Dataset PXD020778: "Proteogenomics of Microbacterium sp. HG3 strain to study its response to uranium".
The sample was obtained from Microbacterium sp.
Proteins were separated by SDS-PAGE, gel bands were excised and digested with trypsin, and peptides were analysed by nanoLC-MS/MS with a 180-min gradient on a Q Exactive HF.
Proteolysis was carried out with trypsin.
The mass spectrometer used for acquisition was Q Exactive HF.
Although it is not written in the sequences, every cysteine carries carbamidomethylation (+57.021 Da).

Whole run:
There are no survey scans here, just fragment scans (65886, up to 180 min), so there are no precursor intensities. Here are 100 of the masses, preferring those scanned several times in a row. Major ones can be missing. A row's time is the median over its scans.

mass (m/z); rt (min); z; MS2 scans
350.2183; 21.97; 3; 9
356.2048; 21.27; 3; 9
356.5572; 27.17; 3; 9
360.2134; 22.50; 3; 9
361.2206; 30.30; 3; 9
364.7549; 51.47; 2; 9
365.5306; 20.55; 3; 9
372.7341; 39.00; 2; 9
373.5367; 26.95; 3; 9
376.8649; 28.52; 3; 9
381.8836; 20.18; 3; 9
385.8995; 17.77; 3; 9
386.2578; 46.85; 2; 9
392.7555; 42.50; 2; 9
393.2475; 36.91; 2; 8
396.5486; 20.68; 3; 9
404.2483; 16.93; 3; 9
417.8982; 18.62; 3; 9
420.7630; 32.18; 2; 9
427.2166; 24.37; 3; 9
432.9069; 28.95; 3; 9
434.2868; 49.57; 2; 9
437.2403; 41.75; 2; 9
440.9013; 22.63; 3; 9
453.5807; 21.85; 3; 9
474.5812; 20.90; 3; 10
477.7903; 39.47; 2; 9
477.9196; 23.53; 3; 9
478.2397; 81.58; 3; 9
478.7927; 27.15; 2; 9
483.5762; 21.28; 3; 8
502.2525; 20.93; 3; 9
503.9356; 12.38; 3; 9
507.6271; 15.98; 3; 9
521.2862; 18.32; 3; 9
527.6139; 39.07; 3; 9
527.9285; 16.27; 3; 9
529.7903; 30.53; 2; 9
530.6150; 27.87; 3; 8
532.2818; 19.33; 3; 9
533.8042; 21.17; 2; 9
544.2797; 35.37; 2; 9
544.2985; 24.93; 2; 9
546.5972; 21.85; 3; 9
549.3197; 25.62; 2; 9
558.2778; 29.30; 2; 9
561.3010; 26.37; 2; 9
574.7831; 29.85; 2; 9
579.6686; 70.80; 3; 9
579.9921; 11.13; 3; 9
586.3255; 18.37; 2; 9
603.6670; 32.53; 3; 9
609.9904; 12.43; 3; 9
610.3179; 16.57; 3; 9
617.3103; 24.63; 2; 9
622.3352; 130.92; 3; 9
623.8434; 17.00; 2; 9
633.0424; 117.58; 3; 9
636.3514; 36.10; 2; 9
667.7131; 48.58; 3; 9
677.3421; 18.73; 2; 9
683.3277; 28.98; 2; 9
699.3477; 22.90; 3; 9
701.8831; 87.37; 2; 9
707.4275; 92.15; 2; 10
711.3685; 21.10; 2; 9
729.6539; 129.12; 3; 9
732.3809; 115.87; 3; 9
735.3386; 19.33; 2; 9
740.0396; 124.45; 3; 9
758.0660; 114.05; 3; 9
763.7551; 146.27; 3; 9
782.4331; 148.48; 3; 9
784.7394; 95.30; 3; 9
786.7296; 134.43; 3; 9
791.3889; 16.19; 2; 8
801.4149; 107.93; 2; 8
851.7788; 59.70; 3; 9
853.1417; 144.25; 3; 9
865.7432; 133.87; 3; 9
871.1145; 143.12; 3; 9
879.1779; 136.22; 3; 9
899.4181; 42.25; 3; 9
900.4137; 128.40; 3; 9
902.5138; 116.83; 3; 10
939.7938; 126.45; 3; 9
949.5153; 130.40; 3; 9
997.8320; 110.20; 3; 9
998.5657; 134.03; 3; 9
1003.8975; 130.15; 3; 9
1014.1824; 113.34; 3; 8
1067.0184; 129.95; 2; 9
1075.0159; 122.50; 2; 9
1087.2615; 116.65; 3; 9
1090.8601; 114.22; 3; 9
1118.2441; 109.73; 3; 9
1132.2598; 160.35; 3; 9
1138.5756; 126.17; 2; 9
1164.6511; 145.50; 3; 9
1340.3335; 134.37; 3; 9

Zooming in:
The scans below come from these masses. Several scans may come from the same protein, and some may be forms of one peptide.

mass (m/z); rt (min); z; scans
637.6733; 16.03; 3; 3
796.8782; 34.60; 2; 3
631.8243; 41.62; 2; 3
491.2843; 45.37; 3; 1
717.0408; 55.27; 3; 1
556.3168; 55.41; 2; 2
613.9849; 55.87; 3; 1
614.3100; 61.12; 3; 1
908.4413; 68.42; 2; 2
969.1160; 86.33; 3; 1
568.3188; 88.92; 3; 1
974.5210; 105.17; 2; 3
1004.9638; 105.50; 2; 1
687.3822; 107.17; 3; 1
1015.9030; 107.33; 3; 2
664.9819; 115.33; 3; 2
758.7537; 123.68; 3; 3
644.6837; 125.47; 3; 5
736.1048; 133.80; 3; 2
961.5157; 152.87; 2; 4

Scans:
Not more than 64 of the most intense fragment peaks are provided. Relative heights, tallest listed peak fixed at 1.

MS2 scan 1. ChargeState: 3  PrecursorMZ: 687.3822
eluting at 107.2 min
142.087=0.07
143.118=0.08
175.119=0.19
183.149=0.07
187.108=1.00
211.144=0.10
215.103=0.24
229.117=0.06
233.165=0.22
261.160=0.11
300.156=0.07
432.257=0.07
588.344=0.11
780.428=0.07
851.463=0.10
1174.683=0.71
Explained peaks: internal IP-28 at 183.149, a2 at 187.108, internal IP at 211.144, b2 at 215.103, internal VE at 229.117, internal VEA at 300.156, y5-18 at 588.344, y7 at 780.428, y8 at 851.463, y11 at 1174.683
ID: DVTGTVEAIPLIASSIMSKK
Chance of being right: 0.60
Other possibilities: another sequence or form (0.40)

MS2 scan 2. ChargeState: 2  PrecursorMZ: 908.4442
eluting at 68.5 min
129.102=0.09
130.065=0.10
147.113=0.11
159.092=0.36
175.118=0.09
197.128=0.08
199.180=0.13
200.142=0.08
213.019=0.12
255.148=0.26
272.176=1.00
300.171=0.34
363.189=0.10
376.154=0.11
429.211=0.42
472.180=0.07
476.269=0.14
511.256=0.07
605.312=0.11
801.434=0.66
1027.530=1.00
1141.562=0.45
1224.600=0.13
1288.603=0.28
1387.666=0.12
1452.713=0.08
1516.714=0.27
Explained peaks: y1-18 at 129.102, y1 at 147.113, Imm-W at 159.092, internal PV at 197.128, a2 at 272.176, b2 at 300.171, y3 at 363.189, internal EVM[Oxidation] at 376.154, b3 at 429.211, y4 at 476.269, y5 at 605.312, y7 at 801.434, y9 at 1027.530, y10 at 1141.562, y11-64 at 1224.600, y11 at 1288.603, y12 at 1387.666, y13-64 at 1452.713, y13 at 1516.714
ID: WIEVM[Oxidation]NPEPVELTDK
Chance of being right: 0.99

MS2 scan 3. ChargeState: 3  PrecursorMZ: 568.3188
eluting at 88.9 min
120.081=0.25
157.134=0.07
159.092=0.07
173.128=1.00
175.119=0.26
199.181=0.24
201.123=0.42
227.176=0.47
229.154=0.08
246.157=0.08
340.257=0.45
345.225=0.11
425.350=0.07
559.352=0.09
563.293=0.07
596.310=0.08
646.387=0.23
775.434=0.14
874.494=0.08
Explained peaks: a2 at 173.128, y1 at 175.119, b2 at 201.123, y2 at 246.157, y3 at 345.225, y5 at 559.352, b6-18 at 596.310, y6 at 646.387, y7 at 775.434, y8 at 874.494
ID: TVLDNALTVESTIVAR picked at isotope +1
Chance of being right: 0.98

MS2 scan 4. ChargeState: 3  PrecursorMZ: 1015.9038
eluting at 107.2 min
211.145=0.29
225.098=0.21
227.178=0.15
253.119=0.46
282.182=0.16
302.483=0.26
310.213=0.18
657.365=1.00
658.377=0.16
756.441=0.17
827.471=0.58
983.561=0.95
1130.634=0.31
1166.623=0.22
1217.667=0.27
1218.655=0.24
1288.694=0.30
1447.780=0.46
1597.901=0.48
Explained peaks: internal LP at 211.145, b2 at 225.098, internal PLA at 282.182, internal PLV at 310.213, y6 at 657.365, y7 at 756.441, y8 at 827.471, y10 at 983.561, y11 at 1130.634, b12 at 1166.623, y12 at 1217.667, y13 at 1288.694, b15 at 1447.780, y16 at 1597.901
ID: HSTGGVGDKITLPLAPLVASFGVAVPQLSGR picked at isotope +1
Chance of being right: 0.90

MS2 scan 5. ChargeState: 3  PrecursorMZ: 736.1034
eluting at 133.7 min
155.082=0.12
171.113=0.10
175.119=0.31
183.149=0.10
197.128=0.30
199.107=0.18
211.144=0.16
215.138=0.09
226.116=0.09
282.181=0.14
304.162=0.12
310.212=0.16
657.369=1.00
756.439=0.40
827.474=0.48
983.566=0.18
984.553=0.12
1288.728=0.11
Explained peaks: internal VA at 171.113, y1 at 175.119, internal LP-28 at 183.149, b2-18 at 197.128, internal LP at 211.144, b2 at 215.138, internal PLA at 282.181, b3-18 at 310.212, y6 at 657.369, y7 at 756.439, y8 at 827.474, y10 at 983.566
ID: ITLPLAPLVASFGVAVPQLSGR
Chance of being right: 0.90

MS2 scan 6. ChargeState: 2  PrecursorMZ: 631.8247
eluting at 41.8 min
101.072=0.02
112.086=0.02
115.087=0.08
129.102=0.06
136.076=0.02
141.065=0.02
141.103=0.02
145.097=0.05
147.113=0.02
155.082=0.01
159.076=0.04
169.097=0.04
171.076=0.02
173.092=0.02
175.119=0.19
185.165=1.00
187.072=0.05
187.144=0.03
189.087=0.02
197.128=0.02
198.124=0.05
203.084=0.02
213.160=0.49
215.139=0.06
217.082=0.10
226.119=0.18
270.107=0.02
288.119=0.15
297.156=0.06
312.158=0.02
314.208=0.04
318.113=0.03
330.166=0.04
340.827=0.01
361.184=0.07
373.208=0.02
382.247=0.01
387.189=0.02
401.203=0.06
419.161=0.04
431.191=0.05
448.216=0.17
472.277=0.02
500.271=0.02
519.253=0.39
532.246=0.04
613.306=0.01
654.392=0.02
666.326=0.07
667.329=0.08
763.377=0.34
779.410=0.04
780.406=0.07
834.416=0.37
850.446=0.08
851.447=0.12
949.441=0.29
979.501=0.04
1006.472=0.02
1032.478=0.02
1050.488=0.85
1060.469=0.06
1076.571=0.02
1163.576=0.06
Explained peaks: Imm-R-17 at 112.086, internal AS-18 at 141.065, internal AS at 159.076, y1 at 175.119, a2 at 185.165, internal DA at 187.072, internal LT-28 at 187.144, internal TD-28 at 189.087, internal LT-18 at 197.128, internal AM at 203.084, b2 at 213.160, internal LT at 215.139, internal TD at 217.082, internal TDA-18 at 270.107, internal TDA at 288.119, internal LTD-18 at 312.158, b3 at 314.208, internal DAM at 318.113, internal LTD at 330.166, y3 at 361.184, internal LTDA at 401.203, internal TDAM at 419.161, y4-17 at 431.191, y4 at 448.216, a5 at 472.277, b5 at 500.271, y5 at 519.253, b6-18 at 613.306, y7 at 763.377, y8 at 834.416, y9 at 949.441, y10-18 at 1032.478, y10 at 1050.488, y11 at 1163.576
ID: VLTDAMIASGER
Chance of being right: 0.99

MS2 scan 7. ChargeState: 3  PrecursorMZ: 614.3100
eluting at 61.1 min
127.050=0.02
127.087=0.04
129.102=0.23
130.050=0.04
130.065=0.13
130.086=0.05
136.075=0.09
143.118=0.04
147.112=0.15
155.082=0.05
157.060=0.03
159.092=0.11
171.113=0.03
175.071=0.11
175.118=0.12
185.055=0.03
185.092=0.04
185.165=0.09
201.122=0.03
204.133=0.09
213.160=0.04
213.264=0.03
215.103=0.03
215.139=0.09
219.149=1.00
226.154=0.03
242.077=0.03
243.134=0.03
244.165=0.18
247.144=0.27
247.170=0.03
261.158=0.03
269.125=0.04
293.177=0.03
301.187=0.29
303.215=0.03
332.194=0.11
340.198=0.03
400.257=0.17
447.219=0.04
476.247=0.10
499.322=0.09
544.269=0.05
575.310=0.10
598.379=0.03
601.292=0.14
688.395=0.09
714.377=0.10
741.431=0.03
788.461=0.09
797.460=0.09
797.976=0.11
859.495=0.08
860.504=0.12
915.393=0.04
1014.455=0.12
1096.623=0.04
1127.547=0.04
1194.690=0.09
Explained peaks: y1-18 at 129.102, y1-17 at 130.086, y1 at 147.112, Imm-W at 159.092, y2 at 204.133, b2 at 215.103, y4 at 332.194, y5 at 447.219, y6 at 544.269, y7 at 601.292, y8 at 714.377, b7 at 915.393, b8 at 1014.455, b9 at 1127.547
ID: VDDDQRWVILGPN[Deamidated]GAGK
Chance of being right: 0.98

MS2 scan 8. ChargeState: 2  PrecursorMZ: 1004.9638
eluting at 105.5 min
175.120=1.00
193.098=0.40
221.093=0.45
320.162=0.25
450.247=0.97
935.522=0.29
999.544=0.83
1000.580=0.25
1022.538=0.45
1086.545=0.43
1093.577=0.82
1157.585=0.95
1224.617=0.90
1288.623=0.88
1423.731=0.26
Explained peaks: y1 at 175.120, a2 at 193.098, b2 at 221.093, b3 at 320.162, y3 at 450.247, y9 at 1086.545, y10-64 at 1093.577, y10 at 1157.585, y11-64 at 1224.617, y11 at 1288.623
ID: GYVSDAQMASFAM[Oxidation]AIFQR
Chance of being right: 0.90

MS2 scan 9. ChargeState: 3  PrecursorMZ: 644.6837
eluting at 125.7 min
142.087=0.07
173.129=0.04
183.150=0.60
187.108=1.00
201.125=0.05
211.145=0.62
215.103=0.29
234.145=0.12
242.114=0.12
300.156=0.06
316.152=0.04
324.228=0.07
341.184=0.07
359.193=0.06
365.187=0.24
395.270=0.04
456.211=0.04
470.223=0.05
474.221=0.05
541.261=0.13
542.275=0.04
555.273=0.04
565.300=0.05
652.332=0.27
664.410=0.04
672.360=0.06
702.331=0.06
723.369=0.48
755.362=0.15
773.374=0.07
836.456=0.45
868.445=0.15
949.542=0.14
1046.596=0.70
Explained peaks: internal VT-28 at 173.129, internal IP-28 at 183.150, a2 at 187.108, internal VT at 201.125, internal IP at 211.145, b2 at 215.103, y2 at 234.145, internal VEA at 300.156, b3 at 316.152, internal IPL at 324.228, internal VTGT at 359.193, y3 at 365.187, internal AIPL at 395.270, b5-18 at 456.211, b5 at 474.221, b6-18 at 555.273, y5 at 565.300, y6 at 652.332, b7 at 702.331, y7 at 723.369, b8-18 at 755.362, b8 at 773.374, y8 at 836.456, b9-18 at 868.445, y9 at 949.542, y10 at 1046.596
ID: DVTGTVEAIPLIASSIMSK
Chance of being right: 0.99

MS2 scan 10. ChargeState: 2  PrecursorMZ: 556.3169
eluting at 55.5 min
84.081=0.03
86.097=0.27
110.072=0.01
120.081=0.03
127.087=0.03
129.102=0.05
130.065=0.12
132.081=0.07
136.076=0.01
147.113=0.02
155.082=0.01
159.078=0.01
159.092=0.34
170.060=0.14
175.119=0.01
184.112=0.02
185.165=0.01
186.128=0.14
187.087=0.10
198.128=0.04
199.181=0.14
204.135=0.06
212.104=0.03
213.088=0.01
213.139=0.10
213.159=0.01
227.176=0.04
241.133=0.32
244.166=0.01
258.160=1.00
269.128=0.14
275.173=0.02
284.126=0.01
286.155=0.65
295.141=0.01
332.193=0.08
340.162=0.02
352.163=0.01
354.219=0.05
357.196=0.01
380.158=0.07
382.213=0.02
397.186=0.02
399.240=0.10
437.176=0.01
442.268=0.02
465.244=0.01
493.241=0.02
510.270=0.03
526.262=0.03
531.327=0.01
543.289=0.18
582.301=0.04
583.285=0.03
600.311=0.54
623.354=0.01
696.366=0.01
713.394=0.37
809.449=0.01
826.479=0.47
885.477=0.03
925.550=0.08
Relative to scan 7, the neutral mass is about 729.29 Da lighter. Shared peaks include scan 7's y1, y2 and y4.
Explained peaks: Imm-K-17 at 84.081, Imm-L/I at 86.097, internal GP-28 at 127.087, y1-18 at 129.102, y1 at 147.113, internal GP at 155.082, Imm-W at 159.092, internal VI-28 at 185.165, internal IL-28 at 199.181, y2 at 204.135, internal PN at 212.104, internal VI at 213.159, internal IL at 227.176, a2 at 258.160, y3 at 275.173, b2 at 286.155, y4 at 332.193, internal PNGA at 340.162, internal PNGAG at 397.186, b3 at 399.240, y6-17 at 526.262, y6 at 543.289, y7-17 at 583.285, y7 at 600.311, y8-17 at 696.366, y8 at 713.394, y9-17 at 809.449, y9 at 826.479, y10 at 925.550
ID: WVILGPNGAGK
Chance of being right: 0.99

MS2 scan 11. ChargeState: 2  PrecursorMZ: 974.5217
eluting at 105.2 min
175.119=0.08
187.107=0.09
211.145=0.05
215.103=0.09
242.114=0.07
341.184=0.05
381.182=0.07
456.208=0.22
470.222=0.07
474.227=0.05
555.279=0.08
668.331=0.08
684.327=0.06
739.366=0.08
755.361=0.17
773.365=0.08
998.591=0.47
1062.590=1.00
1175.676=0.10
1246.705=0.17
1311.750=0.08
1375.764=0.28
Relative to scan 9, this peptide measures about 16.00 Da heavier. Recurring here: scan 9's b2, b5 and b8. Moved by the same mass: that scan's y3 to 381.182, y6 to 668.331, y7 to 739.366, y10 to 1062.590.
Explained peaks: a2 at 187.107, internal IP at 211.145, b2 at 215.103, y3 at 381.182, b5-18 at 456.208, b5 at 474.227, b6-18 at 555.279, y6 at 668.331, b7-18 at 684.327, y7 at 739.366, b8-18 at 755.361, b8 at 773.365, y10-64 at 998.591, y10 at 1062.590, y11 at 1175.676, y12 at 1246.705, y13-64 at 1311.750, y13 at 1375.764
ID: DVTGTVEAIPLIASSIM[Oxidation]SK
Chance of being right: 0.99

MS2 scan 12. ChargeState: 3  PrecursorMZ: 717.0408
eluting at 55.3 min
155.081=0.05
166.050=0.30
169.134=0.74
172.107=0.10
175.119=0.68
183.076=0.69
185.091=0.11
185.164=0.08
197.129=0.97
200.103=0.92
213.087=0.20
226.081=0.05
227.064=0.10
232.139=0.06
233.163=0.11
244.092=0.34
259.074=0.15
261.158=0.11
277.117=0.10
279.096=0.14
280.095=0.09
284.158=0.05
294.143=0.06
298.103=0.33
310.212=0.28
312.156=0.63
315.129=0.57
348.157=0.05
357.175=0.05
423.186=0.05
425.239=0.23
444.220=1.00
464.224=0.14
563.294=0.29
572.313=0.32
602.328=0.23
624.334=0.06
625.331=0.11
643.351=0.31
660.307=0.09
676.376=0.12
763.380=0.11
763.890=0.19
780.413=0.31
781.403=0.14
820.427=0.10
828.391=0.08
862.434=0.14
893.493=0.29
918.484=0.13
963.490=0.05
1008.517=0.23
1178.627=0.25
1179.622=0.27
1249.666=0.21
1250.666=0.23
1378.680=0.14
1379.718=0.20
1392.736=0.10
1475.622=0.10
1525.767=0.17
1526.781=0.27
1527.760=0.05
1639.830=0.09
Explained peaks: internal PG at 155.081, internal PV-28 at 169.134, a2 at 172.107, y1 at 175.119, b2-17 at 183.076, internal DP-28 at 185.091, internal PV at 197.129, b2 at 200.103, internal DP at 213.087, internal IF-28 at 233.163, internal QD at 244.092, internal IF at 261.158, internal FE at 277.117, b3-17 at 298.103, internal PVI at 310.212, internal DPV at 312.156, b3 at 315.129, internal FEA at 348.157, internal AGID at 357.175, internal DPVI at 425.239, y4 at 444.220, y5 at 572.313, b6 at 624.334, y12^2 at 625.331, y6 at 643.351, y14^2 at 763.380, y7 at 780.413, y8 at 893.493, y9 at 1008.517, y11 at 1178.627, y11+i at 1179.622, y12 at 1249.666, y12+i at 1250.666, y14 at 1525.767, y14+i at 1526.781
ID: AQDPVIFEAGIDLHAKPGDR
Chance of being right: 0.99

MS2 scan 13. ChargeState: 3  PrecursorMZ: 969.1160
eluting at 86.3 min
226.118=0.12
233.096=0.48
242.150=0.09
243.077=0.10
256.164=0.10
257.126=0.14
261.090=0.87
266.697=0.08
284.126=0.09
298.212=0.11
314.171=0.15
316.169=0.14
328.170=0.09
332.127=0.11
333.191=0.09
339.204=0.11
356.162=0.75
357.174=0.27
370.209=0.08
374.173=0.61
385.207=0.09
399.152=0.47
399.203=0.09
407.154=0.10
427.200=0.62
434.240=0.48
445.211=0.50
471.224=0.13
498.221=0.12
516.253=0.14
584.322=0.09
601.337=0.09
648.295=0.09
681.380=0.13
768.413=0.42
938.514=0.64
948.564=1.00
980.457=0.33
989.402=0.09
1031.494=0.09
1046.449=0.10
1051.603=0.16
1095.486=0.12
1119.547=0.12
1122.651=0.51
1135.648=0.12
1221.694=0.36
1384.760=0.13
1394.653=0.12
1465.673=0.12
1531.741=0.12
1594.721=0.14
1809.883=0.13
Explained peaks: internal QP at 226.118, a2 at 233.096, internal LAG at 242.150, b2-18 at 243.077, internal ALA at 256.164, internal AGQ at 257.126, b2 at 261.090, internal PDA at 284.126, internal LAL at 298.212, y2-17 at 316.169, y2 at 333.191, b3-18 at 356.162, internal LAGQ at 370.209, b3 at 374.173, internal EAAL at 385.207, internal PDAD at 399.152, b4-18 at 427.200, y3 at 434.240, b4 at 445.211, internal PDADV at 498.221, y8 at 980.457, y9-64 at 1031.494, y9 at 1095.486, y12 at 1394.653, y13 at 1465.673, y14 at 1594.721
ID: EMLALAGQPDADVEAALDDGRAM[Oxidation]DTWK
Chance of being right: 0.90

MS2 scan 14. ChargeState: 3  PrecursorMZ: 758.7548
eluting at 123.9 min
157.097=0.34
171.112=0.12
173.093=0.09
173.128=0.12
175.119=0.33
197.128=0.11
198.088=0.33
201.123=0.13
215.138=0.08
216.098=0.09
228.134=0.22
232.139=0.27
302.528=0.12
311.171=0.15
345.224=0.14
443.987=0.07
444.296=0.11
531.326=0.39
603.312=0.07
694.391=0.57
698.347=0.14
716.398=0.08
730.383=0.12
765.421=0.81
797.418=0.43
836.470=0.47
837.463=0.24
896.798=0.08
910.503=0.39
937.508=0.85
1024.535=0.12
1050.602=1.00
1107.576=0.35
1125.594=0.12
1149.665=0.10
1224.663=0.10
Explained peaks: internal LG at 171.112, internal TA at 173.093, internal TV-28 at 173.128, y1 at 175.119, b2 at 197.128, internal NT-18 at 198.088, internal TV at 201.123, internal LT at 215.138, internal NT at 216.098, internal LN at 228.134, y2 at 232.139, y3 at 345.224, y4 at 444.296, y5 at 531.326, y6 at 694.391, b6 at 698.347, y7 at 765.421, b7 at 797.418, y8 at 836.470, b8 at 910.503, y9 at 937.508, b9 at 1024.535, y10 at 1050.602, b10-18 at 1107.576, b10 at 1125.594, y11 at 1149.665, b11 at 1224.663
ID: VPRDETVLNTVLTAAYSVLGR
Chance of being right: 0.99

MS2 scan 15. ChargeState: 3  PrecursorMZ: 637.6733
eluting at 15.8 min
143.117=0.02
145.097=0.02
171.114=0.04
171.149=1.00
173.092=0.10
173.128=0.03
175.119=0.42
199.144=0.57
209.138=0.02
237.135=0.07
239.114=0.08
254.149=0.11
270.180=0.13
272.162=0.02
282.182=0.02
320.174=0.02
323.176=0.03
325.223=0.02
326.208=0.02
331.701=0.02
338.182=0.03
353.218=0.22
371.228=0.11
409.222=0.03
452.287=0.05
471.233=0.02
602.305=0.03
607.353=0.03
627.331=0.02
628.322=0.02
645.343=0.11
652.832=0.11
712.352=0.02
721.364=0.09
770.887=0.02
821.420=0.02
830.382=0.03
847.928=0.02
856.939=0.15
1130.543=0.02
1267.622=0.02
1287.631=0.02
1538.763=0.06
Explained peaks: internal VA-28 at 143.117, internal AT-28 at 145.097, internal VA at 171.114, a2 at 171.149, internal AT at 173.092, y1 at 175.119, b2 at 199.144, internal VH-28 at 209.138, internal VH at 237.135, internal HT at 239.114, internal VAT-18 at 254.149, b3 at 270.180, internal VAT at 272.162, internal TVH-18 at 320.174, y5^2 at 323.176, internal TVH at 338.182, b4-18 at 353.218, b4 at 371.228, internal ATVH at 409.222, b5-18 at 452.287, internal DAQR at 471.233, y11^2 at 602.305, b6 at 607.353, y5-18 at 627.331, y5-17 at 628.322, y5 at 645.343, y12^2 at 652.832, y13-18^2 at 712.352, y13^2 at 721.364, y14^2 at 770.887, y15^2 at 821.420, y7-17 at 830.382, y16-18^2 at 847.928, y16^2 at 856.939, y12-17 at 1287.631
ID: VVATVHTATALSDAQRDR
Chance of being right: 0.90

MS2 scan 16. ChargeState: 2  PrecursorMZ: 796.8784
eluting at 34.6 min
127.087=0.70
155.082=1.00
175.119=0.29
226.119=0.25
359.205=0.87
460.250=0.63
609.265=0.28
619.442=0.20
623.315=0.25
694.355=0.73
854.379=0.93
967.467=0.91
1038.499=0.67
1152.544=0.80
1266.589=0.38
Explained peaks: a2 at 127.087, b2 at 155.082, y1 at 175.119, b3 at 226.119, y3 at 359.205, y4 at 460.250, b7-17 at 609.265, y5 at 623.315, y6 at 694.355, y7 at 854.379, y8 at 967.467, y9 at 1038.499, y10 at 1152.544, y11 at 1266.589
ID: GPATNNALCAYTPSR
Chance of being right: 0.99

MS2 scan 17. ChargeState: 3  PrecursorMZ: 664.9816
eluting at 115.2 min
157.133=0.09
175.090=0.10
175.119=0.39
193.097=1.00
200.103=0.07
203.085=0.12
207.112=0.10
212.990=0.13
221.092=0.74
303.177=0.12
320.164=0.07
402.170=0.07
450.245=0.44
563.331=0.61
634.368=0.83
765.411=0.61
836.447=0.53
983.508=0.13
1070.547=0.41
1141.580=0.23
Relative to scan 8, this peptide measures about 15.99 Da lighter. Recurring here: that scan's b2, b3, y1 and y3. Moved by the same mass: scan 8's y9 to 1070.547, y10 to 1141.580.
Explained peaks: y1 at 175.119, a2 at 193.097, internal AQ at 200.103, b2-18 at 203.085, b2 at 221.092, y2 at 303.177, b3 at 320.164, y3 at 450.245, y4 at 563.331, y5 at 634.368, y6 at 765.411, y7 at 836.447, y8 at 983.508, y9 at 1070.547, y10 at 1141.580
ID: GYVSDAQMASFAMAIFQR
Chance of being right: 0.99

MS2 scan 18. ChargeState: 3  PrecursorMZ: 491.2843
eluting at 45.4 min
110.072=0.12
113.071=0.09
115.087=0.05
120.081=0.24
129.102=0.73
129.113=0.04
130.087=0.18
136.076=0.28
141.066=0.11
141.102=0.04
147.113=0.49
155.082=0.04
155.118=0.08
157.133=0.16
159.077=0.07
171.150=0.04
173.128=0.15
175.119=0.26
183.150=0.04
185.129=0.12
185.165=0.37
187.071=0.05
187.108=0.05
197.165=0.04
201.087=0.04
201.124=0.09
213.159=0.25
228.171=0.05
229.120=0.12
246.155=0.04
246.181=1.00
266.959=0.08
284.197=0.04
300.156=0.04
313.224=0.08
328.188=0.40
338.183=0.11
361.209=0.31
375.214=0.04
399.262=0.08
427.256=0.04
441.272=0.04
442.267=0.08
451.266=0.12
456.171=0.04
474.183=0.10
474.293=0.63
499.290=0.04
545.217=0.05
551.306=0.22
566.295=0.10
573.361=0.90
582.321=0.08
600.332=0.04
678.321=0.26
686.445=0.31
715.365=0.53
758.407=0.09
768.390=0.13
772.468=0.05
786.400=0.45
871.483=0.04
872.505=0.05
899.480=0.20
Explained peaks: y1-18 at 129.102, y1-17 at 130.087, internal GT-18 at 141.066, y1 at 147.113, internal IA-28 at 157.133, internal GT at 159.077, internal IA at 185.129, internal LV-28 at 185.165, internal EG at 187.071, internal AE at 201.087, internal LD-28 at 201.124, internal LV at 213.159, y2-18 at 228.171, internal LD at 229.120, y2 at 246.181, internal ALV at 284.197, internal DAL at 300.156, b3 at 313.224, internal VLD at 328.188, y3 at 361.209, internal VLDV at 427.256, internal LVLD at 441.272, b4 at 442.267, y4 at 474.293, b5 at 499.290, y5 at 573.361, b6-18 at 582.321, b6 at 600.332, y6 at 686.445, b7 at 715.365, a8 at 758.407, b8-18 at 768.390, b8 at 786.400, y8 at 872.505, b9 at 899.480
ID: KIAEGTDALVLDVK
Chance of being right: 0.99

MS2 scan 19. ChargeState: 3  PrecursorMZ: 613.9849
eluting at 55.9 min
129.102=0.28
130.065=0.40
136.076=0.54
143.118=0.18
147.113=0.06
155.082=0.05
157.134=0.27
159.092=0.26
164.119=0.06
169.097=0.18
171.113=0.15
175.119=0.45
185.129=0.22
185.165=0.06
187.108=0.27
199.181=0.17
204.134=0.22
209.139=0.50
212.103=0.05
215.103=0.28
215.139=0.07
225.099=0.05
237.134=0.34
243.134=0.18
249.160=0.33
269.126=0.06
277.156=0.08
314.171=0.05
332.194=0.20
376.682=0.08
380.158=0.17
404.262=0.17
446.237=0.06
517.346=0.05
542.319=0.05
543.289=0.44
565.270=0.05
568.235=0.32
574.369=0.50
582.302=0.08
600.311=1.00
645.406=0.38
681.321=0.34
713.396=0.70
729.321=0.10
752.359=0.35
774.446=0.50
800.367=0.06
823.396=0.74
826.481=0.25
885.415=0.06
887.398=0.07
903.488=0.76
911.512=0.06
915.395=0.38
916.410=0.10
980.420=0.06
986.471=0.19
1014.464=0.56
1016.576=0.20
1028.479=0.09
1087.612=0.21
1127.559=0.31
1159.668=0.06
Compared with scan 7, this peptide measures about 0.98 Da lighter. Shared peaks include that scan's b2, b7, b8, b9, y1, y2 and y4. Shifted by that mass: scan 7's y5 to 446.237, y6 to 543.289, y7 to 600.311, y8 to 713.396.
Explained peaks: y1-18 at 129.102, y1 at 147.113, Imm-W at 159.092, a2 at 187.108, y2 at 204.134, b2 at 215.103, internal GPN at 269.126, y4 at 332.194, y5 at 446.237, y6 at 543.289, y7 at 600.311, y8 at 713.396, b6 at 729.321, y9 at 826.481, a7 at 887.398, b7 at 915.395, a8 at 986.471, b8 at 1014.464, b9 at 1127.559
ID: VDDDQRWVILGPNGAGK
Chance of being right: 0.99
Apparently also in the isolation window: HVSDELAAIEEAGLTKR [z=3] - y1 at 175.119, b2 at 237.134, y3 at 404.262, y4 at 517.346, b5 at 568.235, y5 at 574.369, y6 at 645.406, b6 at 681.321, b7 at 752.359, y7 at 774.446, b8 at 823.396, y8 at 903.488, y9 at 1016.576, y10 at 1087.612

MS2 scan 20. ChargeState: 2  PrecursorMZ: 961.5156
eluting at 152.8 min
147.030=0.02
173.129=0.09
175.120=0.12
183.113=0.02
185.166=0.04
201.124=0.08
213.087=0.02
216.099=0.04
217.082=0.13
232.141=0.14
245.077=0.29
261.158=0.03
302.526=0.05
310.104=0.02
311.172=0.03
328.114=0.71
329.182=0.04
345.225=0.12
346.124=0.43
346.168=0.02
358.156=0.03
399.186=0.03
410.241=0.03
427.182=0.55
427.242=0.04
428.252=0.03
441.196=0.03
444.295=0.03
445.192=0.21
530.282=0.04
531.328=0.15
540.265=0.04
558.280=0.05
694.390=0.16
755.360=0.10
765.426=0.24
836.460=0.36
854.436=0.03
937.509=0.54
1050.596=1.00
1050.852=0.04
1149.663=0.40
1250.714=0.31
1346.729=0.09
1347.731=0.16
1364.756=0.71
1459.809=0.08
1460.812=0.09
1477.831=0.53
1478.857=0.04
Compared with scan 14, this peptide measures about 352.23 Da lighter. Recurring here: scan 14's y4, y5, y6, y7, y8, y9, y10 and y11. Moved by the same mass: scan 14's b6 to 346.124 (b3 here), b7 to 445.192 (b4 here), b8 to 558.280 (b5 here).
Explained peaks: internal TV-28 at 173.129, y1 at 175.120, internal TV-18 at 183.113, internal TV at 201.124, internal NT at 216.099, a2 at 217.082, y2 at 232.141, b2 at 245.077, internal LNT-18 at 311.172, b3-18 at 328.114, internal LNT at 329.182, y3 at 345.225, b3 at 346.124, b4-18 at 427.182, internal TVLN at 428.252, y4 at 444.295, b4 at 445.192, a5 at 530.282, y5 at 531.328, b5-18 at 540.265, b5 at 558.280, y6 at 694.390, b7-18 at 755.360, y7 at 765.426, y8 at 836.460, b8-18 at 854.436, y9 at 937.509, y10 at 1050.596, y11 at 1149.663, y12 at 1250.714, y13-18 at 1346.729, y13-17 at 1347.731, y13 at 1364.756, y14-17 at 1460.812, y14 at 1477.831
ID: DETVLNTVLTAAYSVLGR
Chance of being right: 0.99

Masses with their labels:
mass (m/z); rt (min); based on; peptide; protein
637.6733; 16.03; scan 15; VVATVHTATALSDAQRDR; -
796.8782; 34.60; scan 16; GPATNNALCAYTPSR; Amidase (A0AAD3ZZ35)
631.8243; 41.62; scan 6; VLTDAMIASGER; Thymidine phosphorylase (A0ACD4B9M8)
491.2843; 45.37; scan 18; KIAEGTDALVLDVK; Thymidine phosphorylase (A0ACD4B9M8)
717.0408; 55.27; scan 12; AQDPVIFEAGIDLHAKPGDR; Thymidine phosphorylase (A0ACD4B9M8)
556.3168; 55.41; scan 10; WVILGPNGAGK; ABC transporter ATP-binding protein (A0ACD4BAW6)
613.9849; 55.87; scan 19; VDDDQRWVILGPNGAGK; ABC transporter ATP-binding protein (A0ACD4BAW6)
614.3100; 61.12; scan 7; VDDDQRWVILGPN[Deamidated]GAGK; ABC transporter ATP-binding protein (A0ACD4BAW6)
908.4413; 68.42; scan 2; WIEVM[Oxidation]NPEPVELTDK; -
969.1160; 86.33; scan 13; EMLALAGQPDADVEAALDDGRAM[Oxidation]DTWK; Thymidine phosphorylase (A0ACD4B9M8)
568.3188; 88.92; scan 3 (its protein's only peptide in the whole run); TVLDNALTVESTIVAR picked at isotope +1; corA (rests on one peptide)
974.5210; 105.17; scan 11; DVTGTVEAIPLIASSIM[Oxidation]SK; Thymidine phosphorylase (A0ACD4B9M8)
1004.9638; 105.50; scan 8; GYVSDAQMASFAM[Oxidation]AIFQR; Thymidine phosphorylase (A0ACD4B9M8)
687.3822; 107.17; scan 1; DVTGTVEAIPLIASSIMSKK (uncertain); Thymidine phosphorylase (A0ACD4B9M8), if the peptide is right
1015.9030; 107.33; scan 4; HSTGGVGDKITLPLAPLVASFGVAVPQLSGR picked at isotope +1; Thymidine phosphorylase (A0ACD4B9M8)
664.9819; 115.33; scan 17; GYVSDAQMASFAMAIFQR; Thymidine phosphorylase (A0ACD4B9M8)
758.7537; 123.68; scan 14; VPRDETVLNTVLTAAYSVLGR; ABC transporter ATP-binding protein (A0ACD4BAW6)
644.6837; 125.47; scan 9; DVTGTVEAIPLIASSIMSK; Thymidine phosphorylase (A0ACD4B9M8)
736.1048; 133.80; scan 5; ITLPLAPLVASFGVAVPQLSGR; Thymidine phosphorylase (A0ACD4B9M8)
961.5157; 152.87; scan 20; DETVLNTVLTAAYSVLGR; ABC transporter ATP-binding protein (A0ACD4BAW6)

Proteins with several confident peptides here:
- Scans 4, 5, 6, 8, 9, 11, 12, 13, 17 and 18: 8 peptides of Thymidine phosphorylase (NMQ05_06255, A0ACD4B9M8, Microbacterium maritypicum). These scans cover residues 43-60, 69-80, 94-124, 182-214, 291-317 and 370-389 of its 437 residues. Scan 1 may belong here too.
- Scans 7, 10, 14, 19 and 20: 4 peptides of ABC transporter ATP-binding protein (NMQ05_08180, A0ACD4BAW6, Microbacterium maritypicum). These scans cover residues 27-43 and 91-111 of its 261 residues.